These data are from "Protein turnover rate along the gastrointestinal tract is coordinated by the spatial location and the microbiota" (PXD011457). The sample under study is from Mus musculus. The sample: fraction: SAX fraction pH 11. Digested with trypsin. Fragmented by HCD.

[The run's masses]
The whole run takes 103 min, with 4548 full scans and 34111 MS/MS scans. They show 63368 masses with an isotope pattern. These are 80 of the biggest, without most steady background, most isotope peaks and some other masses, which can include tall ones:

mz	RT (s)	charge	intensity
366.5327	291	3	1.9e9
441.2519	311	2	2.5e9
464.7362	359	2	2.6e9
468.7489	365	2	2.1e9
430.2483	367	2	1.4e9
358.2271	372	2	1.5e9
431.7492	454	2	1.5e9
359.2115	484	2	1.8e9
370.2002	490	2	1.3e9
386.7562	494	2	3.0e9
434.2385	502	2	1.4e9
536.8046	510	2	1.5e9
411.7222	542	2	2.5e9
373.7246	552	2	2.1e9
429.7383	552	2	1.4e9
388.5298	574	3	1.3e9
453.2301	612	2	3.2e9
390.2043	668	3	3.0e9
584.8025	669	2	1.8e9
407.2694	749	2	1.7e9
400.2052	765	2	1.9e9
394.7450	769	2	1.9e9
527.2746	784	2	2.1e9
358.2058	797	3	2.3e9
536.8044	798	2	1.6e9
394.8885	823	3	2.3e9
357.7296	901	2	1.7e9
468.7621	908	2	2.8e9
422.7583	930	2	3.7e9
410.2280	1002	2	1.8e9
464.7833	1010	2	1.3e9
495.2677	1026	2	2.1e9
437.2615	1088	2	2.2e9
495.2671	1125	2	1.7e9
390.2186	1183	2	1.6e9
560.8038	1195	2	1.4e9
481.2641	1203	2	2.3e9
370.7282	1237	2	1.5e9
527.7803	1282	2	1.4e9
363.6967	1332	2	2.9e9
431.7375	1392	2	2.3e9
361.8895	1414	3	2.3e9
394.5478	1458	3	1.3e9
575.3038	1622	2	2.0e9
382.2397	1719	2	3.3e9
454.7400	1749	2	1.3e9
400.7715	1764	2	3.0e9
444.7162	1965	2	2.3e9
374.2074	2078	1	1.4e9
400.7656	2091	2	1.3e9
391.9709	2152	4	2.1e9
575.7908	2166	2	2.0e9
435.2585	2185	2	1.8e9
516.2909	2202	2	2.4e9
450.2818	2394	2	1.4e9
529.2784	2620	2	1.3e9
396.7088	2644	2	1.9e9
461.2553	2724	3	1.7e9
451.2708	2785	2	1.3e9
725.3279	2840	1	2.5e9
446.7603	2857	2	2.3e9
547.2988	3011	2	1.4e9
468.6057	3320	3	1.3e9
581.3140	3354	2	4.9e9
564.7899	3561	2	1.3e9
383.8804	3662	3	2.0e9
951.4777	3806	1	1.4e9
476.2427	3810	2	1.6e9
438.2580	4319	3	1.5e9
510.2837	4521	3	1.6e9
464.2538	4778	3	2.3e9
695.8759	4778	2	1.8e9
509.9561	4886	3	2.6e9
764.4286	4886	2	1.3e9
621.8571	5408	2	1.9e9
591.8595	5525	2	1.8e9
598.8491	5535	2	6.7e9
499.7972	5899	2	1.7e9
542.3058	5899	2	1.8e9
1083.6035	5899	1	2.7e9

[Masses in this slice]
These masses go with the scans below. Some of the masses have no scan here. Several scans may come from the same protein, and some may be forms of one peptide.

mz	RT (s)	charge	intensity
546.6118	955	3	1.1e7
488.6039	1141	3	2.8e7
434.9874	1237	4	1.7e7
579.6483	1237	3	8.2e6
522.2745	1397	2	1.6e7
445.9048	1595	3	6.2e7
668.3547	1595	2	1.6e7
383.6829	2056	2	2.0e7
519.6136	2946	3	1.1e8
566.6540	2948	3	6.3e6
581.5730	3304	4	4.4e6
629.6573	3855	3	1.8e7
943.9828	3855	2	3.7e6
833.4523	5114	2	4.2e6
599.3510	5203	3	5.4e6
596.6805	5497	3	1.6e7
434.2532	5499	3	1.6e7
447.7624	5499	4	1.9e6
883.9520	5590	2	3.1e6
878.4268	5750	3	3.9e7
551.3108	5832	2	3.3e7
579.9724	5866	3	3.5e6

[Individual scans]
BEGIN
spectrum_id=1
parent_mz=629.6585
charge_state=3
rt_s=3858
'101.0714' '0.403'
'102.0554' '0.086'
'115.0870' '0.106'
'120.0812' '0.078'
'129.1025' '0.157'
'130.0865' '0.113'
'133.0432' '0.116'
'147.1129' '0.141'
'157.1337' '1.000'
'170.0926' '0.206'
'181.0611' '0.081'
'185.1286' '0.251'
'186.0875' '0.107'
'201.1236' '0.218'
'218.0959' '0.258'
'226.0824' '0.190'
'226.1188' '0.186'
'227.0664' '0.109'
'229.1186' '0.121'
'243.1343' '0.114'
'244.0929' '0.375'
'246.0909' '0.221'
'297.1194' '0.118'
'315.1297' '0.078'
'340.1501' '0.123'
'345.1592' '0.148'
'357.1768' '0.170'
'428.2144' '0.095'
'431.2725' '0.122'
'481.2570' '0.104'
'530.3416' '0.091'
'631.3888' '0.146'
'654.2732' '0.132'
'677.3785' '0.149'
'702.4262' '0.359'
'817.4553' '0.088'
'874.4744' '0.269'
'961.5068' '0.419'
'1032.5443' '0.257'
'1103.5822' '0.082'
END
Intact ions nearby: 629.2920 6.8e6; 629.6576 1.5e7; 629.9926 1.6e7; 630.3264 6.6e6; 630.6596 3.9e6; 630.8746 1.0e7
Peak identities:
y1 +K 147.1129
y3 +RQ 431.2725
y4 +V 530.3416
y5 +T 631.3888
y6 +A 702.4262
y7 +D 817.4553
y8 +G 874.4744
y9 +S 961.5068
y9(2+) 481.2570
y10 +A 1032.5443
y11 +A 1103.5822
b2 +AL 185.1286
b4 +QD 428.2144
y1-18 129.1025
y1-17 130.0865
a2 157.1337
internal NA 186.0875
internal TV 201.1236
internal DL 229.1186
internal LE 243.1343
internal QD 244.0929
internal ENA-18 297.1194
internal ENA 315.1297
internal LQD 357.1768
immonium Q 101.0714
immonium E 102.0554
Leading candidate: ALQDLENAASGDATVRQK
Confidence in the match: 99%
Other contenders: none
Protein: Regulation of nuclear pre-mRNA domain-containing protein 1B (Rprd1b, Q9CSU0)

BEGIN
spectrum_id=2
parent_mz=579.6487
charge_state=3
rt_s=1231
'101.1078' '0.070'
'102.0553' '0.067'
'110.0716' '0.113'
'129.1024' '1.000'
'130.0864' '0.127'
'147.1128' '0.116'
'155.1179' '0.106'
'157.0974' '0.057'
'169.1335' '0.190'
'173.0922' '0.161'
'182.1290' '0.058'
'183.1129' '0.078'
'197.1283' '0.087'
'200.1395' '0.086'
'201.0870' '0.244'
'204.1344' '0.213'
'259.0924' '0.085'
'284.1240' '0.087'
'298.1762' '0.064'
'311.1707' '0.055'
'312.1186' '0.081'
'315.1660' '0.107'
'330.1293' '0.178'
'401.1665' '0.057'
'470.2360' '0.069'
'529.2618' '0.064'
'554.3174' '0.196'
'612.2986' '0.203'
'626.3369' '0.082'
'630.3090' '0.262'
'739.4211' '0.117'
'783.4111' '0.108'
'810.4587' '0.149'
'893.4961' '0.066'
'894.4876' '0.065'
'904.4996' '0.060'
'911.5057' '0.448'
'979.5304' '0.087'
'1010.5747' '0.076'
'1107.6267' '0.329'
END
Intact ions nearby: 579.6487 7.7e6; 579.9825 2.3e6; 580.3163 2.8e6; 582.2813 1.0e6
Peak identities:
y1 +K 147.1128
y2 +G 204.1344
y4 +HE 470.2360
y5 +R 626.3369
y6 +L 739.4211
y7 +A 810.4587
y8 +T 911.5057
y9 +V 1010.5747
y10 +P 1107.6267
y10(2+) 554.3174
b2 +KA 200.1395
b5 +EEA 529.2618
b6 +T 630.3090
y1-18 129.1024
y1-17 130.0864
y3-18 315.1660
y8-18 893.4961
y8-17 894.4876
b2-18 182.1290
b2-17 183.1129
b3-18 311.1707
b6-18 612.2986
a1 101.1078
internal PV-28 169.1335
internal AT 173.0922
internal PV 197.1283
internal AE 201.0870
internal EE 259.0924
internal TPV 298.1762
internal AEE-18 312.1186
internal AEE 330.1293
internal AEEA 401.1665
immonium E 102.0553
immonium H 110.0716
Leading candidate: KAEEATPVTALRHEGK
Confidence in the match: 99%
Other contenders: none
Protein: Band 4.1-like protein 3 (Epb41l3, Q9WV92)

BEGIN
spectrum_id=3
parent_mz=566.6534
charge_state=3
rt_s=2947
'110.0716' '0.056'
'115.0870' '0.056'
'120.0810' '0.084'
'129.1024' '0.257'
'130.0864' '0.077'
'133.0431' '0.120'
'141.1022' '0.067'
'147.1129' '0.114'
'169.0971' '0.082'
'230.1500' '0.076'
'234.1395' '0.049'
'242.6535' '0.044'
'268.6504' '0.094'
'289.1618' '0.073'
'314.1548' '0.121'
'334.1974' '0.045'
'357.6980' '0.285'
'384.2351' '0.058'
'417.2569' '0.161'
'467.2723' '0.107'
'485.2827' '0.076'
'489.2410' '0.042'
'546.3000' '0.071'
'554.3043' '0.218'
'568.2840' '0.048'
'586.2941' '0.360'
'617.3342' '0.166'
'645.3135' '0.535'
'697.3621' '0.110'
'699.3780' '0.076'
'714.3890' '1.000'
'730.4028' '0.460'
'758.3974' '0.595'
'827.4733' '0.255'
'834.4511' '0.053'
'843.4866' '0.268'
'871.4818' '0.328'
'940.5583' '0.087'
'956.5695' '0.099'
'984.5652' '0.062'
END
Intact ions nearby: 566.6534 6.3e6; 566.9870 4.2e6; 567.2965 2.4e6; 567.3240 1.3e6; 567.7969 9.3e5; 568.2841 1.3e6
Peak identities:
y1 +K 147.1129
y3 +NR 417.2569
y4 +E 546.3000
y5 +A 617.3342
y6 +P 714.3890
y6(2+) 357.6980
y7 +L 827.4733
y8 +I 940.5583
b4 384.2351
b5 +T 485.2827
b6 +C(cam) 645.3135
b7 +I 758.3974
b8 +I 871.4818
b9 +L 984.5652
y1-18 129.1024
y1-17 130.0864
y6-17 697.3621
b5-18 467.2723
b5-18(2+) 234.1395
b6-18(2+) 314.1548
a7 730.4028
a8 843.4866
a9 956.5695
internal PA-28 141.1022
internal PA 169.0971
internal PAENR 568.2840
immonium C(cam) 133.0431
Leading candidate: RAGVTC(cam)IILPAENRK
Confidence in the match: 99%
Other contenders: none
Protein: Lon protease homolog, mitochondrial (Lonp1, Q8CGK3)

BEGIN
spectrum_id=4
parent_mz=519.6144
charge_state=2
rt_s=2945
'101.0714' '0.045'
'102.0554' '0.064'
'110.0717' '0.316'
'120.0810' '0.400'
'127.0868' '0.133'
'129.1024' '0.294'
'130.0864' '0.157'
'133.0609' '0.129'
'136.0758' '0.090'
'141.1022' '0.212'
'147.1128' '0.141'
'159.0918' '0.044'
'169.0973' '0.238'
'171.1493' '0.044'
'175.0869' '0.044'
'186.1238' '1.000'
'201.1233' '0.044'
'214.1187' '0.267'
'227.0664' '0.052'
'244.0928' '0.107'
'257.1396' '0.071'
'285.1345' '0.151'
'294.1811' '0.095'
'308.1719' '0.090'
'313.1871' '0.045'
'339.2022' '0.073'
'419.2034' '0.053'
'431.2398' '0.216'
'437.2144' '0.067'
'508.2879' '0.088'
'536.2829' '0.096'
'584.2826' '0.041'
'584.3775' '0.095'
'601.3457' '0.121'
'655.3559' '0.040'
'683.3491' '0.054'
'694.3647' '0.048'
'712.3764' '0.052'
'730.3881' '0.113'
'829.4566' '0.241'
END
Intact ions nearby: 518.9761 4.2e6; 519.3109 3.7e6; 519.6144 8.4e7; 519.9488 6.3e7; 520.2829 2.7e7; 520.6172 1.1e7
Peak identities: no assignments
Leading candidate: unidentified

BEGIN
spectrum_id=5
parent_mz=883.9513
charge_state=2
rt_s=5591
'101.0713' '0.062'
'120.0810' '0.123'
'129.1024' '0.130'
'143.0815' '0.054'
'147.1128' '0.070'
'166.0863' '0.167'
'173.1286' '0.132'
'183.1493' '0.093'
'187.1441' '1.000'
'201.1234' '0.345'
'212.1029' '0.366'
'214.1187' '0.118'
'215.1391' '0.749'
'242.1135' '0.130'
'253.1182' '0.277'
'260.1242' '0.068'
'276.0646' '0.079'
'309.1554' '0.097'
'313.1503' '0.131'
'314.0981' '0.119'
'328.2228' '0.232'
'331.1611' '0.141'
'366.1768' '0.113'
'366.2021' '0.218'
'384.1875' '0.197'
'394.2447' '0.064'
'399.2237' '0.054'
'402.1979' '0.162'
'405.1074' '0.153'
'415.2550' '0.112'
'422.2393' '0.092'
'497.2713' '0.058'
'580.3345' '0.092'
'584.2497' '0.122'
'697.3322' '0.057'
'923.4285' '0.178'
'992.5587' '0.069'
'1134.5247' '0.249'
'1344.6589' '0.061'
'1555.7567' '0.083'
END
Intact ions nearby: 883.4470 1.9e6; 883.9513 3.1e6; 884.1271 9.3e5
Peak identities: no assignments
Leading candidate: not identified

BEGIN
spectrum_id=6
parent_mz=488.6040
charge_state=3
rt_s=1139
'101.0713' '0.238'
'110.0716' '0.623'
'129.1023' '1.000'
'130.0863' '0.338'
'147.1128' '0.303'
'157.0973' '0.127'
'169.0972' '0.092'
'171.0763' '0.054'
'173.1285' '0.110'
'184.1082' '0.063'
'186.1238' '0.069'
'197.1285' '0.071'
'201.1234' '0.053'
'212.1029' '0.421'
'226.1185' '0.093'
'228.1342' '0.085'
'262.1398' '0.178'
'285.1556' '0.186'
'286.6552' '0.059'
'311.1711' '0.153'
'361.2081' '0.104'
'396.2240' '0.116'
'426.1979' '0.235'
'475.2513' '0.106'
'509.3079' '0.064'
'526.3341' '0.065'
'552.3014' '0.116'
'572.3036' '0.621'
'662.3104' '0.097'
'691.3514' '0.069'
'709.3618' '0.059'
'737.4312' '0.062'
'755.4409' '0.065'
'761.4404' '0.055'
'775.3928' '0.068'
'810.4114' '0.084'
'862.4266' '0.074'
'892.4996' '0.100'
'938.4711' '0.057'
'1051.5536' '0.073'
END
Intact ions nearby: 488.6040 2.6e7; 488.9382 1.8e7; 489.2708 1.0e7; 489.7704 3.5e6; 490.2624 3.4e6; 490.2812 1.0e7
Peak identities:
y1 +K 147.1128
y2 +D 262.1398
y3 +V 361.2081
y4 +N 475.2513
y5 +P 572.3036
y5(2+) 286.6552
y6 +H 709.3618
y7 +T 810.4114
y8 +Q 938.4711
y9 +L 1051.5536
b2 +KG 186.1238
b5 +VQL 526.3341
b7 +QT 755.4409
b8 +H 892.4996
b10(2+) +PN 552.3014
y1-18 129.1023
y1-17 130.0863
y6-18 691.3514
b2-17 169.0972
b4-17 396.2240
b5-17 509.3079
b7-18 737.4312
internal GV 157.0973
internal PN-28 184.1082
internal PN 212.1029
internal VQ 228.1342
internal GVQ 285.1556
internal PNV 311.1711
internal PNVD 426.1979
immonium Q 101.0713
immonium H 110.0716
Leading candidate: KGVQLQTHPNVDK
Confidence in the match: 99%
Other contenders: none
Protein: Coatomer subunit delta (Arcn1, Q5XJY5)

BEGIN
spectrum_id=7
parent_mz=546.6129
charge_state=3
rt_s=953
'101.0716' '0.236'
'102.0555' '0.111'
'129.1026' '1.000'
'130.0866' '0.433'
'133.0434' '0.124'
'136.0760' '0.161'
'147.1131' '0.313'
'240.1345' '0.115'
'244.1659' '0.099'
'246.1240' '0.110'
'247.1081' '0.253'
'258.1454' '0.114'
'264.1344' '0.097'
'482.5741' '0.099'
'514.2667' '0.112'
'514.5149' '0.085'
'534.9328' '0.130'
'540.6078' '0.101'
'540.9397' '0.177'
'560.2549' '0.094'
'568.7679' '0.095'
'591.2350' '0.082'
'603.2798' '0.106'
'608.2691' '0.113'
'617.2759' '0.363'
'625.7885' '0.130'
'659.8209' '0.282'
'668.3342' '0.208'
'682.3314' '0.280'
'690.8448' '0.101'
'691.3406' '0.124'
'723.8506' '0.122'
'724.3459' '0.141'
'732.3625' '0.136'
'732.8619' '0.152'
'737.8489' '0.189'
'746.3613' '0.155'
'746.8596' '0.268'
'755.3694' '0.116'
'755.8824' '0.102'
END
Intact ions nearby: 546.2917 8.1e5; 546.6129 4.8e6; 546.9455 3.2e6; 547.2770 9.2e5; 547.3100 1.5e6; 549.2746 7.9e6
Peak identities:
y1 +K 147.1131
b9(2+) 568.7679
b10(2+) +N 625.7885
b11(2+) +L 682.3314
b12(2+) +Q 746.3613
y1-18 129.1026
y1-17 130.0866
y2-17 258.1454
b4-17 591.2350
b9-17(2+) 560.2549
b10-17(2+) 617.2759
b12-17(2+) 737.8489
a1 101.0716
a2 264.1344
precursor-18(3+) 540.6078
precursor-17(3+) 540.9397
immonium E 102.0555
immonium C(cam) 133.0434
immonium Y 136.0760
b12(2+) M+1 746.8596
Leading candidate: QYC(cam)RESGVRNLQK
Confidence in the match: 99%
Other contenders: none
Protein: Lon protease homolog, mitochondrial (Lonp1, Q8CGK3)

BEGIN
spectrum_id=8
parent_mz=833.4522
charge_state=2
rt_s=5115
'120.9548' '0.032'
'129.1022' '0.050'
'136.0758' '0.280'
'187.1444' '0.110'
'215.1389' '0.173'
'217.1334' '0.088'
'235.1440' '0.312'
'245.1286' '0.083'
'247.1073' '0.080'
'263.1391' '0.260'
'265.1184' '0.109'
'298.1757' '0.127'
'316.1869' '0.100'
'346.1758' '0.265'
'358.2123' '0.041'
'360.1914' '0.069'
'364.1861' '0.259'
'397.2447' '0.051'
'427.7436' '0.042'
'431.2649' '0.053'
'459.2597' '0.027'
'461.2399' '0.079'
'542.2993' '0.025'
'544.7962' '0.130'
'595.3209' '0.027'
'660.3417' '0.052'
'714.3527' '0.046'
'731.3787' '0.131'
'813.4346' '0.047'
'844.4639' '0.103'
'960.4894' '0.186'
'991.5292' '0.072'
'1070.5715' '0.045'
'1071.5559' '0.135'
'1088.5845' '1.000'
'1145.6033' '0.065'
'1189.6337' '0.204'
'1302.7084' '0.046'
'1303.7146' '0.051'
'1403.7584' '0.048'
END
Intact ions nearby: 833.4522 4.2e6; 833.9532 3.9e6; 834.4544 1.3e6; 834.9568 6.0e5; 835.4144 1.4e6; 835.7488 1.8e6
Peak identities:
y5 660.3417
y6 +A 731.3787
y7 +L 844.4639
y8 +F 991.5292
y9 +P 1088.5845
y9(2+) 544.7962
y10 +T 1189.6337
y10(2+) 595.3209
y11 +L 1302.7084
y12 +T 1403.7584
b2 +VY 263.1391
b3 +T 364.1861
y1-18 129.1022
y6-17 714.3527
y9-18 1070.5715
y9-17 1071.5559
b2-18 245.1286
b3-18 346.1758
b4-18 459.2597
a2 235.1440
internal TL-28 187.1444
internal TL 215.1389
internal YT-18 247.1073
internal YT 265.1184
internal TLT-18 298.1757
internal TLT 316.1869
internal PFL 358.2123
immonium Y 136.0758
y11 M+1 1303.7146
Leading candidate: VYTLTPFLANNREK
Confidence in the match: 99%
Other contenders: none
Protein: Beta-arrestin-1 (Arrb1, Q8BWG8)

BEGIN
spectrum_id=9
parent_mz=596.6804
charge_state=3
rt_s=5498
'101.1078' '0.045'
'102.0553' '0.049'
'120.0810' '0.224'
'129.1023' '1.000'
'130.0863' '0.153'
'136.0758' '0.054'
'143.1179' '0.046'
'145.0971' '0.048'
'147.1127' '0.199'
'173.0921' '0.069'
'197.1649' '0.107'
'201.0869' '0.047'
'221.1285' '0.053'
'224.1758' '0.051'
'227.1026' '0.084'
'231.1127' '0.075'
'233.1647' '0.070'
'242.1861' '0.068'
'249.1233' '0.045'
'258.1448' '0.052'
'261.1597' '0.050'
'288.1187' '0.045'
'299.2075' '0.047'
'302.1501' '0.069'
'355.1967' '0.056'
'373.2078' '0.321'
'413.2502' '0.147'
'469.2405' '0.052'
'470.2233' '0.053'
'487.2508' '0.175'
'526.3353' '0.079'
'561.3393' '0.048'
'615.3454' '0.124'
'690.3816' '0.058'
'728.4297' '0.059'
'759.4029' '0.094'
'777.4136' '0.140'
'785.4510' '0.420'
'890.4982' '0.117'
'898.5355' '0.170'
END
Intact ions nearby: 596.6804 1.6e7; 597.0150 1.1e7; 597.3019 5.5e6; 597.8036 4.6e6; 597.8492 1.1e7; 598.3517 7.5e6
Peak identities:
y1 +K 147.1127
y3 +PE 373.2078
y4 +N 487.2508
y5 +K 615.3454
y6 +L 728.4297
y7 +G 785.4510
y8 +I 898.5355
b2 +KL 242.1861
b5 +FTA 561.3393
b6 +E 690.3816
b7 +S 777.4136
b8 +L 890.4982
y1-18 129.1023
y1-17 130.0863
y2-18 258.1448
y3-18 355.1967
y4-18 469.2405
y4-17 470.2233
b2-18 224.1758
b7-18 759.4029
a1 101.1078
internal TA-28 145.0971
internal TA 173.0921
internal AE 201.0869
internal FT-28 221.1285
internal PE 227.1026
internal FT-18 231.1127
internal LF-28 233.1647
internal FT 249.1233
internal LF 261.1597
internal AES 288.1187
internal GLK 299.2075
internal GLKN 413.2502
immonium E 102.0553
immonium F 120.0810
Leading candidate: KLFTAESLIGLKNPEK
Confidence in the match: 99%
Other contenders: none
Protein: Coatomer subunit delta (Arcn1, Q5XJY5)

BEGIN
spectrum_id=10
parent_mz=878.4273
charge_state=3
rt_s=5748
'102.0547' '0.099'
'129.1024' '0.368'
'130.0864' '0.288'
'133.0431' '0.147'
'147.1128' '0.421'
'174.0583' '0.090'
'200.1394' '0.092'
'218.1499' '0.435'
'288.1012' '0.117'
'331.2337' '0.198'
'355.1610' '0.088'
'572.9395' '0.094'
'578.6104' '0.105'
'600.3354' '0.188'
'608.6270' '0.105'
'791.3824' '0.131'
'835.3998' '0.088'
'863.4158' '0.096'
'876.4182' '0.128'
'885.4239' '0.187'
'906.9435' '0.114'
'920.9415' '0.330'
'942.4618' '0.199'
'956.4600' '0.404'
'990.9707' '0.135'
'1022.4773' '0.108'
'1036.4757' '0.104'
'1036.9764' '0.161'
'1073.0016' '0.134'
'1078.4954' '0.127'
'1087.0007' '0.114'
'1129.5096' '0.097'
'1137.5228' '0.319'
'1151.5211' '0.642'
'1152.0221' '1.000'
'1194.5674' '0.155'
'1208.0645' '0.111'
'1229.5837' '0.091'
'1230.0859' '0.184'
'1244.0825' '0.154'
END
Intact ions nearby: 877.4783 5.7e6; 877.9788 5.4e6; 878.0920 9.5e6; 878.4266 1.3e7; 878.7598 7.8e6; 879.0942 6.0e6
Peak identities:
y1 +K 147.1128
y2 +A 218.1499
y3 +L 331.2337
y8 863.4158
y23(2+) 1230.0859
b15(2+) 835.3998
b19(2+) 1036.9764
b21(2+) +TE 1152.0221
b23(2+) +LA 1244.0825
y1-18 129.1024
y1-17 130.0864
y2-18 200.1394
b20-18(2+) 1078.4954
immonium E 102.0547
immonium C(cam) 133.0431
Leading candidate: (carb)-MNAARTGYRVFSANSTAAC(cam)TELAK
Confidence in the match: 25%
Other contenders: none
Protein: Phosphoribosyl pyrophosphate synthase-associated protein 1 (Prpsap1, Q9D0M1), if the peptide is right

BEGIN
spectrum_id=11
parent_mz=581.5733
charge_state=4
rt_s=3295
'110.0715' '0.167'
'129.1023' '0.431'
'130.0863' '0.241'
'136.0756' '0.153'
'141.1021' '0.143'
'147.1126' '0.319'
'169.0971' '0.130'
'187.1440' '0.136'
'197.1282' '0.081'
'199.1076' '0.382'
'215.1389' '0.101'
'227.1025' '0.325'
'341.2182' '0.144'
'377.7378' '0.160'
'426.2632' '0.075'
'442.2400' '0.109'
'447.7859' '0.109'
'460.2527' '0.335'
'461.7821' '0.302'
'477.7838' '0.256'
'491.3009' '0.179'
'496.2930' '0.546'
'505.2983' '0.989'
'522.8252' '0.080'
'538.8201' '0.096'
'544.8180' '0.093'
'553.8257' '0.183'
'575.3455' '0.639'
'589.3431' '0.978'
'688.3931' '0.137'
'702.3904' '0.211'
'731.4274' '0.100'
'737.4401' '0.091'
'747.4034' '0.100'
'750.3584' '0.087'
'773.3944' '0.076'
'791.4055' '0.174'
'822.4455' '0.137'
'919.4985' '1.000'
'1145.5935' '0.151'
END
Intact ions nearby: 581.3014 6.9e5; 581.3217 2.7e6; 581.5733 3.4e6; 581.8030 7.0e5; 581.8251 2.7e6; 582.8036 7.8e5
Peak identities:
y1 +K 147.1126
y7 822.4455
y8 +P 919.4985
y8(2+) 460.2527
y10 +PE 1145.5935
b6(2+) 377.7378
b7(2+) +P 426.2632
b8(2+) +A 461.7821
b9(2+) +S 505.2983
b10(2+) +P 553.8257
b11(2+) +A 589.3431
b13(2+) +PE 702.3904
y1-18 129.1023
y1-17 130.0863
b4-17 496.2930
b6-17 737.4401
b10-18(2+) 544.8180
internal PA-28 141.1021
internal PA 169.0971
internal PE-28 199.1076
internal PE 227.1025
internal PSTR 442.2400
immonium Y 136.0756
Leading candidate: RRSLQLPASPAPEPSTRPAYK via the M+1 peak
Confidence in the match: 90%
Other contenders: none
Protein: Pleckstrin homology domain-containing family A member 6 (Plekha6, Q7TQG1)

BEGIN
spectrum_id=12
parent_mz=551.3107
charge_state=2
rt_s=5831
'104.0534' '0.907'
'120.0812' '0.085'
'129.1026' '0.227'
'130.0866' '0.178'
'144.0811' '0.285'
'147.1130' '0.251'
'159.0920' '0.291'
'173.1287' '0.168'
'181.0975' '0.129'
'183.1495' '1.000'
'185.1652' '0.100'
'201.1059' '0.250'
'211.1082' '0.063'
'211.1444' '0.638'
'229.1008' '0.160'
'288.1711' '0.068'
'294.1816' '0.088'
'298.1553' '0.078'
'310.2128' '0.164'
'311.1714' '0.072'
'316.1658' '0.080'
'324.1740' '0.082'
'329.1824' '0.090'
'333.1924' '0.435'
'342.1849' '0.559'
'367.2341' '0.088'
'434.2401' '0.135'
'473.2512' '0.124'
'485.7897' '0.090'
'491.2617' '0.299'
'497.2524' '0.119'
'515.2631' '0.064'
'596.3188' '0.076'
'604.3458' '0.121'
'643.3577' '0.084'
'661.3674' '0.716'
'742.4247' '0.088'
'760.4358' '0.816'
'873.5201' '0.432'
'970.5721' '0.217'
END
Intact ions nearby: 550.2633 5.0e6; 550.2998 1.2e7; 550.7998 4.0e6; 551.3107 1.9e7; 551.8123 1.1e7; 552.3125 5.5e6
Peak identities:
y1 +K 147.1130
y2 +W 333.1924
y3 +T 434.2401
y4 +G 491.2617
y5 +L 604.3458
y6 +G 661.3674
y7 +V 760.4358
y8 +L 873.5201
y9 +P 970.5721
y9(2+) 485.7897
b2 +MP 229.1008
b3 +L 342.1849
y1-18 129.1026
y1-17 130.0866
y2-17 316.1658
y4-18 473.2512
y6-18 643.3577
y7-18 742.4247
b3-18 324.1740
a2 201.1059
internal PL-28 183.1495
internal PL 211.1444
internal PLV 310.2128
internal GLGT 329.1824
internal PLVG 367.2341
immonium M 104.0534
immonium W 159.0920
Leading candidate: MPLVGLGTWK
Confidence in the match: 50%
Other contenders: MPIVGLGTWK 50%
Protein: Aldose reductase-related protein 2 (Akr1b8, P45377) (or a close relative)

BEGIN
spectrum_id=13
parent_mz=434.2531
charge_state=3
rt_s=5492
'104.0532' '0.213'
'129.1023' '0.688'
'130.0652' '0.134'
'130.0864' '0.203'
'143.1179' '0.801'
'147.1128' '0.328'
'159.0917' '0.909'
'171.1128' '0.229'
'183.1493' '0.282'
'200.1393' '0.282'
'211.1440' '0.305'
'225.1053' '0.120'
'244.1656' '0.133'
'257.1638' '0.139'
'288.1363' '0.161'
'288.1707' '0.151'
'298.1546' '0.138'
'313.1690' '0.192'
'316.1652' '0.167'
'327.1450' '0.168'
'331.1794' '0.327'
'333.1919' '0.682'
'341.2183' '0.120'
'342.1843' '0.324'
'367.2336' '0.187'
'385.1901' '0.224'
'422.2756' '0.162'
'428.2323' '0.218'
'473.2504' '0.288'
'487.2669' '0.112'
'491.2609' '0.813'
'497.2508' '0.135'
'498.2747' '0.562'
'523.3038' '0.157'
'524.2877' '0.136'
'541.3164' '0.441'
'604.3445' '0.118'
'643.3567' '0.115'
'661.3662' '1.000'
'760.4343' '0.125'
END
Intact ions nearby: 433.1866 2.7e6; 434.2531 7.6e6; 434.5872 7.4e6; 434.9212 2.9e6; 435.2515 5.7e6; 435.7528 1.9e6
Peak identities:
y1 +K 147.1128
y2 +W 333.1919
y4 +GT 491.2609
y5 +L 604.3445
y6 +G 661.3662
y7 +V 760.4343
b2 +AK 200.1393
b3 +M 331.1794
b4 +P 428.2323
b5 +L 541.3164
y1-18 129.1023
y1-17 130.0864
y2-17 316.1652
y4-18 473.2504
y6-18 643.3567
b3-18 313.1690
b5-18 523.3038
b5-17 524.2877
internal GL-28 143.1179
internal GL 171.1128
internal PL-28 183.1493
internal PL 211.1440
internal TW 288.1363
internal MPL 342.1843
internal PLVG 367.2336
immonium M 104.0532
immonium W 159.0917
Leading candidate: AKMPLVGLGTWK
Confidence in the match: 50%
Other contenders: AKMPIVGLGTWK 50%
Protein: Aldose reductase-related protein 2 (Akr1b8, P45377) (or a close relative)

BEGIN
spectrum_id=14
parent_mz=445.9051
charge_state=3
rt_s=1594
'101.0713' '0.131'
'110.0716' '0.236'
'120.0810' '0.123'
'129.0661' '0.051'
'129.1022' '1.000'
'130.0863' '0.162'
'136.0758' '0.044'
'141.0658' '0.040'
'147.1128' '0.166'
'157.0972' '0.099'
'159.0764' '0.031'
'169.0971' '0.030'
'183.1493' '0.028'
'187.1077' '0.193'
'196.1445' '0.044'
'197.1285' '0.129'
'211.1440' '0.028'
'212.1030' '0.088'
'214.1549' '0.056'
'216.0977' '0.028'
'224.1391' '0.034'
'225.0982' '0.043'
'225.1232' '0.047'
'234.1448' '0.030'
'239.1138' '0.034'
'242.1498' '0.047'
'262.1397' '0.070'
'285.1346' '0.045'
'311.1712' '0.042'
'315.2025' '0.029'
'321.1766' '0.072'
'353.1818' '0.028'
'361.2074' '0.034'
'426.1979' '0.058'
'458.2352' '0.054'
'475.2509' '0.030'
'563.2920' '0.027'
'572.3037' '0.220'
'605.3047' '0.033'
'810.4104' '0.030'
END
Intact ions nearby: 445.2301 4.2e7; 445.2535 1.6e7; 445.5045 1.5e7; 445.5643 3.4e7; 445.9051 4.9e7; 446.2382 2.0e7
Relative to scan 6, the neutral mass is about 128.10 Da lighter. The peaks in common include that scan's y1, y2, y3, y4, y5 and y7.
Peak identities:
y1 +K 147.1128
y2 +D 262.1397
y3 +V 361.2074
y4 +N 475.2509
y5 +P 572.3037
y7 +TH 810.4104
b2 +GV 157.0972
y1-17 130.0863
a2 129.1022
internal PN 212.1030
internal QL-28 214.1549
internal TH 239.1138
internal QL 242.1498
internal PNV 311.1712
internal PNVD 426.1979
immonium Q 101.0713
immonium H 110.0716
Leading candidate: GVQLQTHPNVDK
Confidence in the match: 99%
Other contenders: none
Protein: Coatomer subunit delta (Arcn1, Q5XJY5)

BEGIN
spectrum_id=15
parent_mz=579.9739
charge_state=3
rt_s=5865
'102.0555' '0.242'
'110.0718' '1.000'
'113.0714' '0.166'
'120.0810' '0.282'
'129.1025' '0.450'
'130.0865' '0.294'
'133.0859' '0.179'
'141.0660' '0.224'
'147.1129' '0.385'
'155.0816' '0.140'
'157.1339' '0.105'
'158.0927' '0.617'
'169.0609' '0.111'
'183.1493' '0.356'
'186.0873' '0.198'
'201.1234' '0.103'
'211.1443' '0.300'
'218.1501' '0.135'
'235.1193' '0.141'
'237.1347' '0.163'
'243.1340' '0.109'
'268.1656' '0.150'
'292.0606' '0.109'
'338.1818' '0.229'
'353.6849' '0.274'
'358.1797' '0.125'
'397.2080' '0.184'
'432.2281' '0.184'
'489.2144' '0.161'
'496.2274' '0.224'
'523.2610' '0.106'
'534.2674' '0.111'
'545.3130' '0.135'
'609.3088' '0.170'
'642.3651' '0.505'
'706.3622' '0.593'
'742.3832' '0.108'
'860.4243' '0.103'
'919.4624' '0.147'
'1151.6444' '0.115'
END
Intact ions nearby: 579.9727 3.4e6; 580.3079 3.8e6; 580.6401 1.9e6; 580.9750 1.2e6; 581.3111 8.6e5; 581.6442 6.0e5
Peak identities:
y1 +K 147.1129
y2 +A 218.1501
y4 +M(ox)M 496.2274
y5 +L 609.3088
y6 +P 706.3622
y6(2+) 353.6849
b2 +NA 186.0873
b5 +TVH 523.2610
b9 919.4624
y1-18 129.1025
y1-17 130.0865
y2-17 201.1234
y4-64 432.2281
y5-64 545.3130
y6-64 642.3651
y11-64 1151.6444
b2-17 169.0609
a2 158.0927
internal PG 155.0816
internal LP-28 183.1493
internal LP 211.1443
internal HP 235.1193
internal VH 237.1347
internal LE 243.1340
internal PGL 268.1656
internal TVH 338.1818
internal PLM(ox) 358.1797
internal PGLE 397.2080
immonium E 102.0555
immonium H 110.0718
Leading candidate: NATVHPGLELPLM(ox)MAK
Confidence in the match: 60%
Other contenders: NATVHPGLELPLMM(ox)AK 35%
Protein: Phosphoribosyl pyrophosphate synthase-associated protein 1 (Prpsap1, Q9D0M1)

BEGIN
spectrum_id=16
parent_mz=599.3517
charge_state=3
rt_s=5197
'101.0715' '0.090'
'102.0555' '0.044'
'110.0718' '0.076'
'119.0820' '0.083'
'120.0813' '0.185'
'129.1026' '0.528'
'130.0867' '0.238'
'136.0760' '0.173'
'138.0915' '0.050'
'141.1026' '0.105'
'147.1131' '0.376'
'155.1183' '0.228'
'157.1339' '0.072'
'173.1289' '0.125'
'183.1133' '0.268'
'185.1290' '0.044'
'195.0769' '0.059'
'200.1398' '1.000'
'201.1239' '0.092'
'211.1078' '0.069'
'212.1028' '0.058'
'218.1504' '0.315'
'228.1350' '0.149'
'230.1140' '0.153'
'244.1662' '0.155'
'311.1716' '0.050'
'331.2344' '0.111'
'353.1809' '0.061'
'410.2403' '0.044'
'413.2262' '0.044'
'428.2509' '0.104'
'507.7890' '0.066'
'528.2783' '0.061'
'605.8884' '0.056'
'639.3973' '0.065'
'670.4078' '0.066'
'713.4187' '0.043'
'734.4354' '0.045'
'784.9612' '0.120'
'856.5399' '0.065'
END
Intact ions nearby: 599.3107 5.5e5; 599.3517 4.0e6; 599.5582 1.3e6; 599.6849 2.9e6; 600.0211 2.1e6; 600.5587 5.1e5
Peak identities:
y1 +K 147.1131
y2 +A 218.1504
y3 +L 331.2344
y7 856.5399
y10(2+) +QLI 605.8884
y11(2+) +E 670.4078
y12(2+) +Q 734.4354
y13(2+) +T 784.9612
b2 +NL 228.1350
y1-18 129.1026
y1-17 130.0867
y2-17 201.1239
b2-17 211.1078
b3-18 311.1716
a2 200.1398
internal LA-28 157.1339
internal LA 185.1290
internal TQ-18 212.1028
internal TQ 230.1140
internal RQQ 413.2262
immonium Q 101.0715
immonium E 102.0555
Leading candidate: NLTQEQLIRQQLLAK
Confidence in the match: 99%
Other contenders: none
Protein: Pre-mRNA cleavage complex 2 protein Pcf11 (Pcf11, G3X9Z4)

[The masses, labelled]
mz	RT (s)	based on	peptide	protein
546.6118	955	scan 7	QYC(cam)RESGVRNLQK	Lonp1
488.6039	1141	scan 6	KGVQLQTHPNVDK	Arcn1
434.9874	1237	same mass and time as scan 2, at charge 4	KAEEATPVTALRHEGK	Epb41l3
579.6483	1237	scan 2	KAEEATPVTALRHEGK	Epb41l3
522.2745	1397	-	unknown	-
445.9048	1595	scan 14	GVQLQTHPNVDK	Arcn1
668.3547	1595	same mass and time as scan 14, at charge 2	GVQLQTHPNVDK	Arcn1
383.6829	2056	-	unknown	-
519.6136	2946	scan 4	unknown	-
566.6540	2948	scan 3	RAGVTC(cam)IILPAENRK	Lonp1
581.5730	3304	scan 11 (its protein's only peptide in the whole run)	RRSLQLPASPAPEPSTRPAYK via the M+1 peak	Plekha6 (rests on one peptide)
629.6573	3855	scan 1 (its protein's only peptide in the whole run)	ALQDLENAASGDATVRQK	Rprd1b (rests on one peptide)
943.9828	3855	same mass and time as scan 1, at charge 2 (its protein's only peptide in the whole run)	ALQDLENAASGDATVRQK	Rprd1b (rests on one peptide)
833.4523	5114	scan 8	VYTLTPFLANNREK	Arrb1
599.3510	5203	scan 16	NLTQEQLIRQQLLAK	Pcf11
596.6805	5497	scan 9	KLFTAESLIGLKNPEK	Arcn1
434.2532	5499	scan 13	AKMPLVGLGTWK (I or L uncertain)	Akr1b8 (or a close relative)
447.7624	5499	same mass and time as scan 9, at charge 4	KLFTAESLIGLKNPEK	Arcn1
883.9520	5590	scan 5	unknown	-
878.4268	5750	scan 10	(carb)-MNAARTGYRVFSANSTAAC(cam)TELAK (only a guess)	Prpsap1, if the peptide is right
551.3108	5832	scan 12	MPLVGLGTWK (I or L uncertain)	Akr1b8 (or a close relative)
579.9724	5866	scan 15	NATVHPGLELPLM(ox)MAK (site uncertain)	Prpsap1

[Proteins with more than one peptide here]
- Scans 3 and 7: 2 peptides of Lon protease homolog, mitochondrial (Lonp1, Q8CGK3). These scans cover residues 691-703 and 893-907 of its 949 residues.
- Scans 6, 9 and 14: 3 peptides of Coatomer subunit delta (Arcn1, Q5XJY5). These scans cover residues 323-351 of its 511 residues.
- Scans 12 and 13: 2 peptides of Aldose reductase-related protein 2 (Akr1b8, P45377). These scans cover residues 11-22 of its 316 residues. Each could also come from a close relative.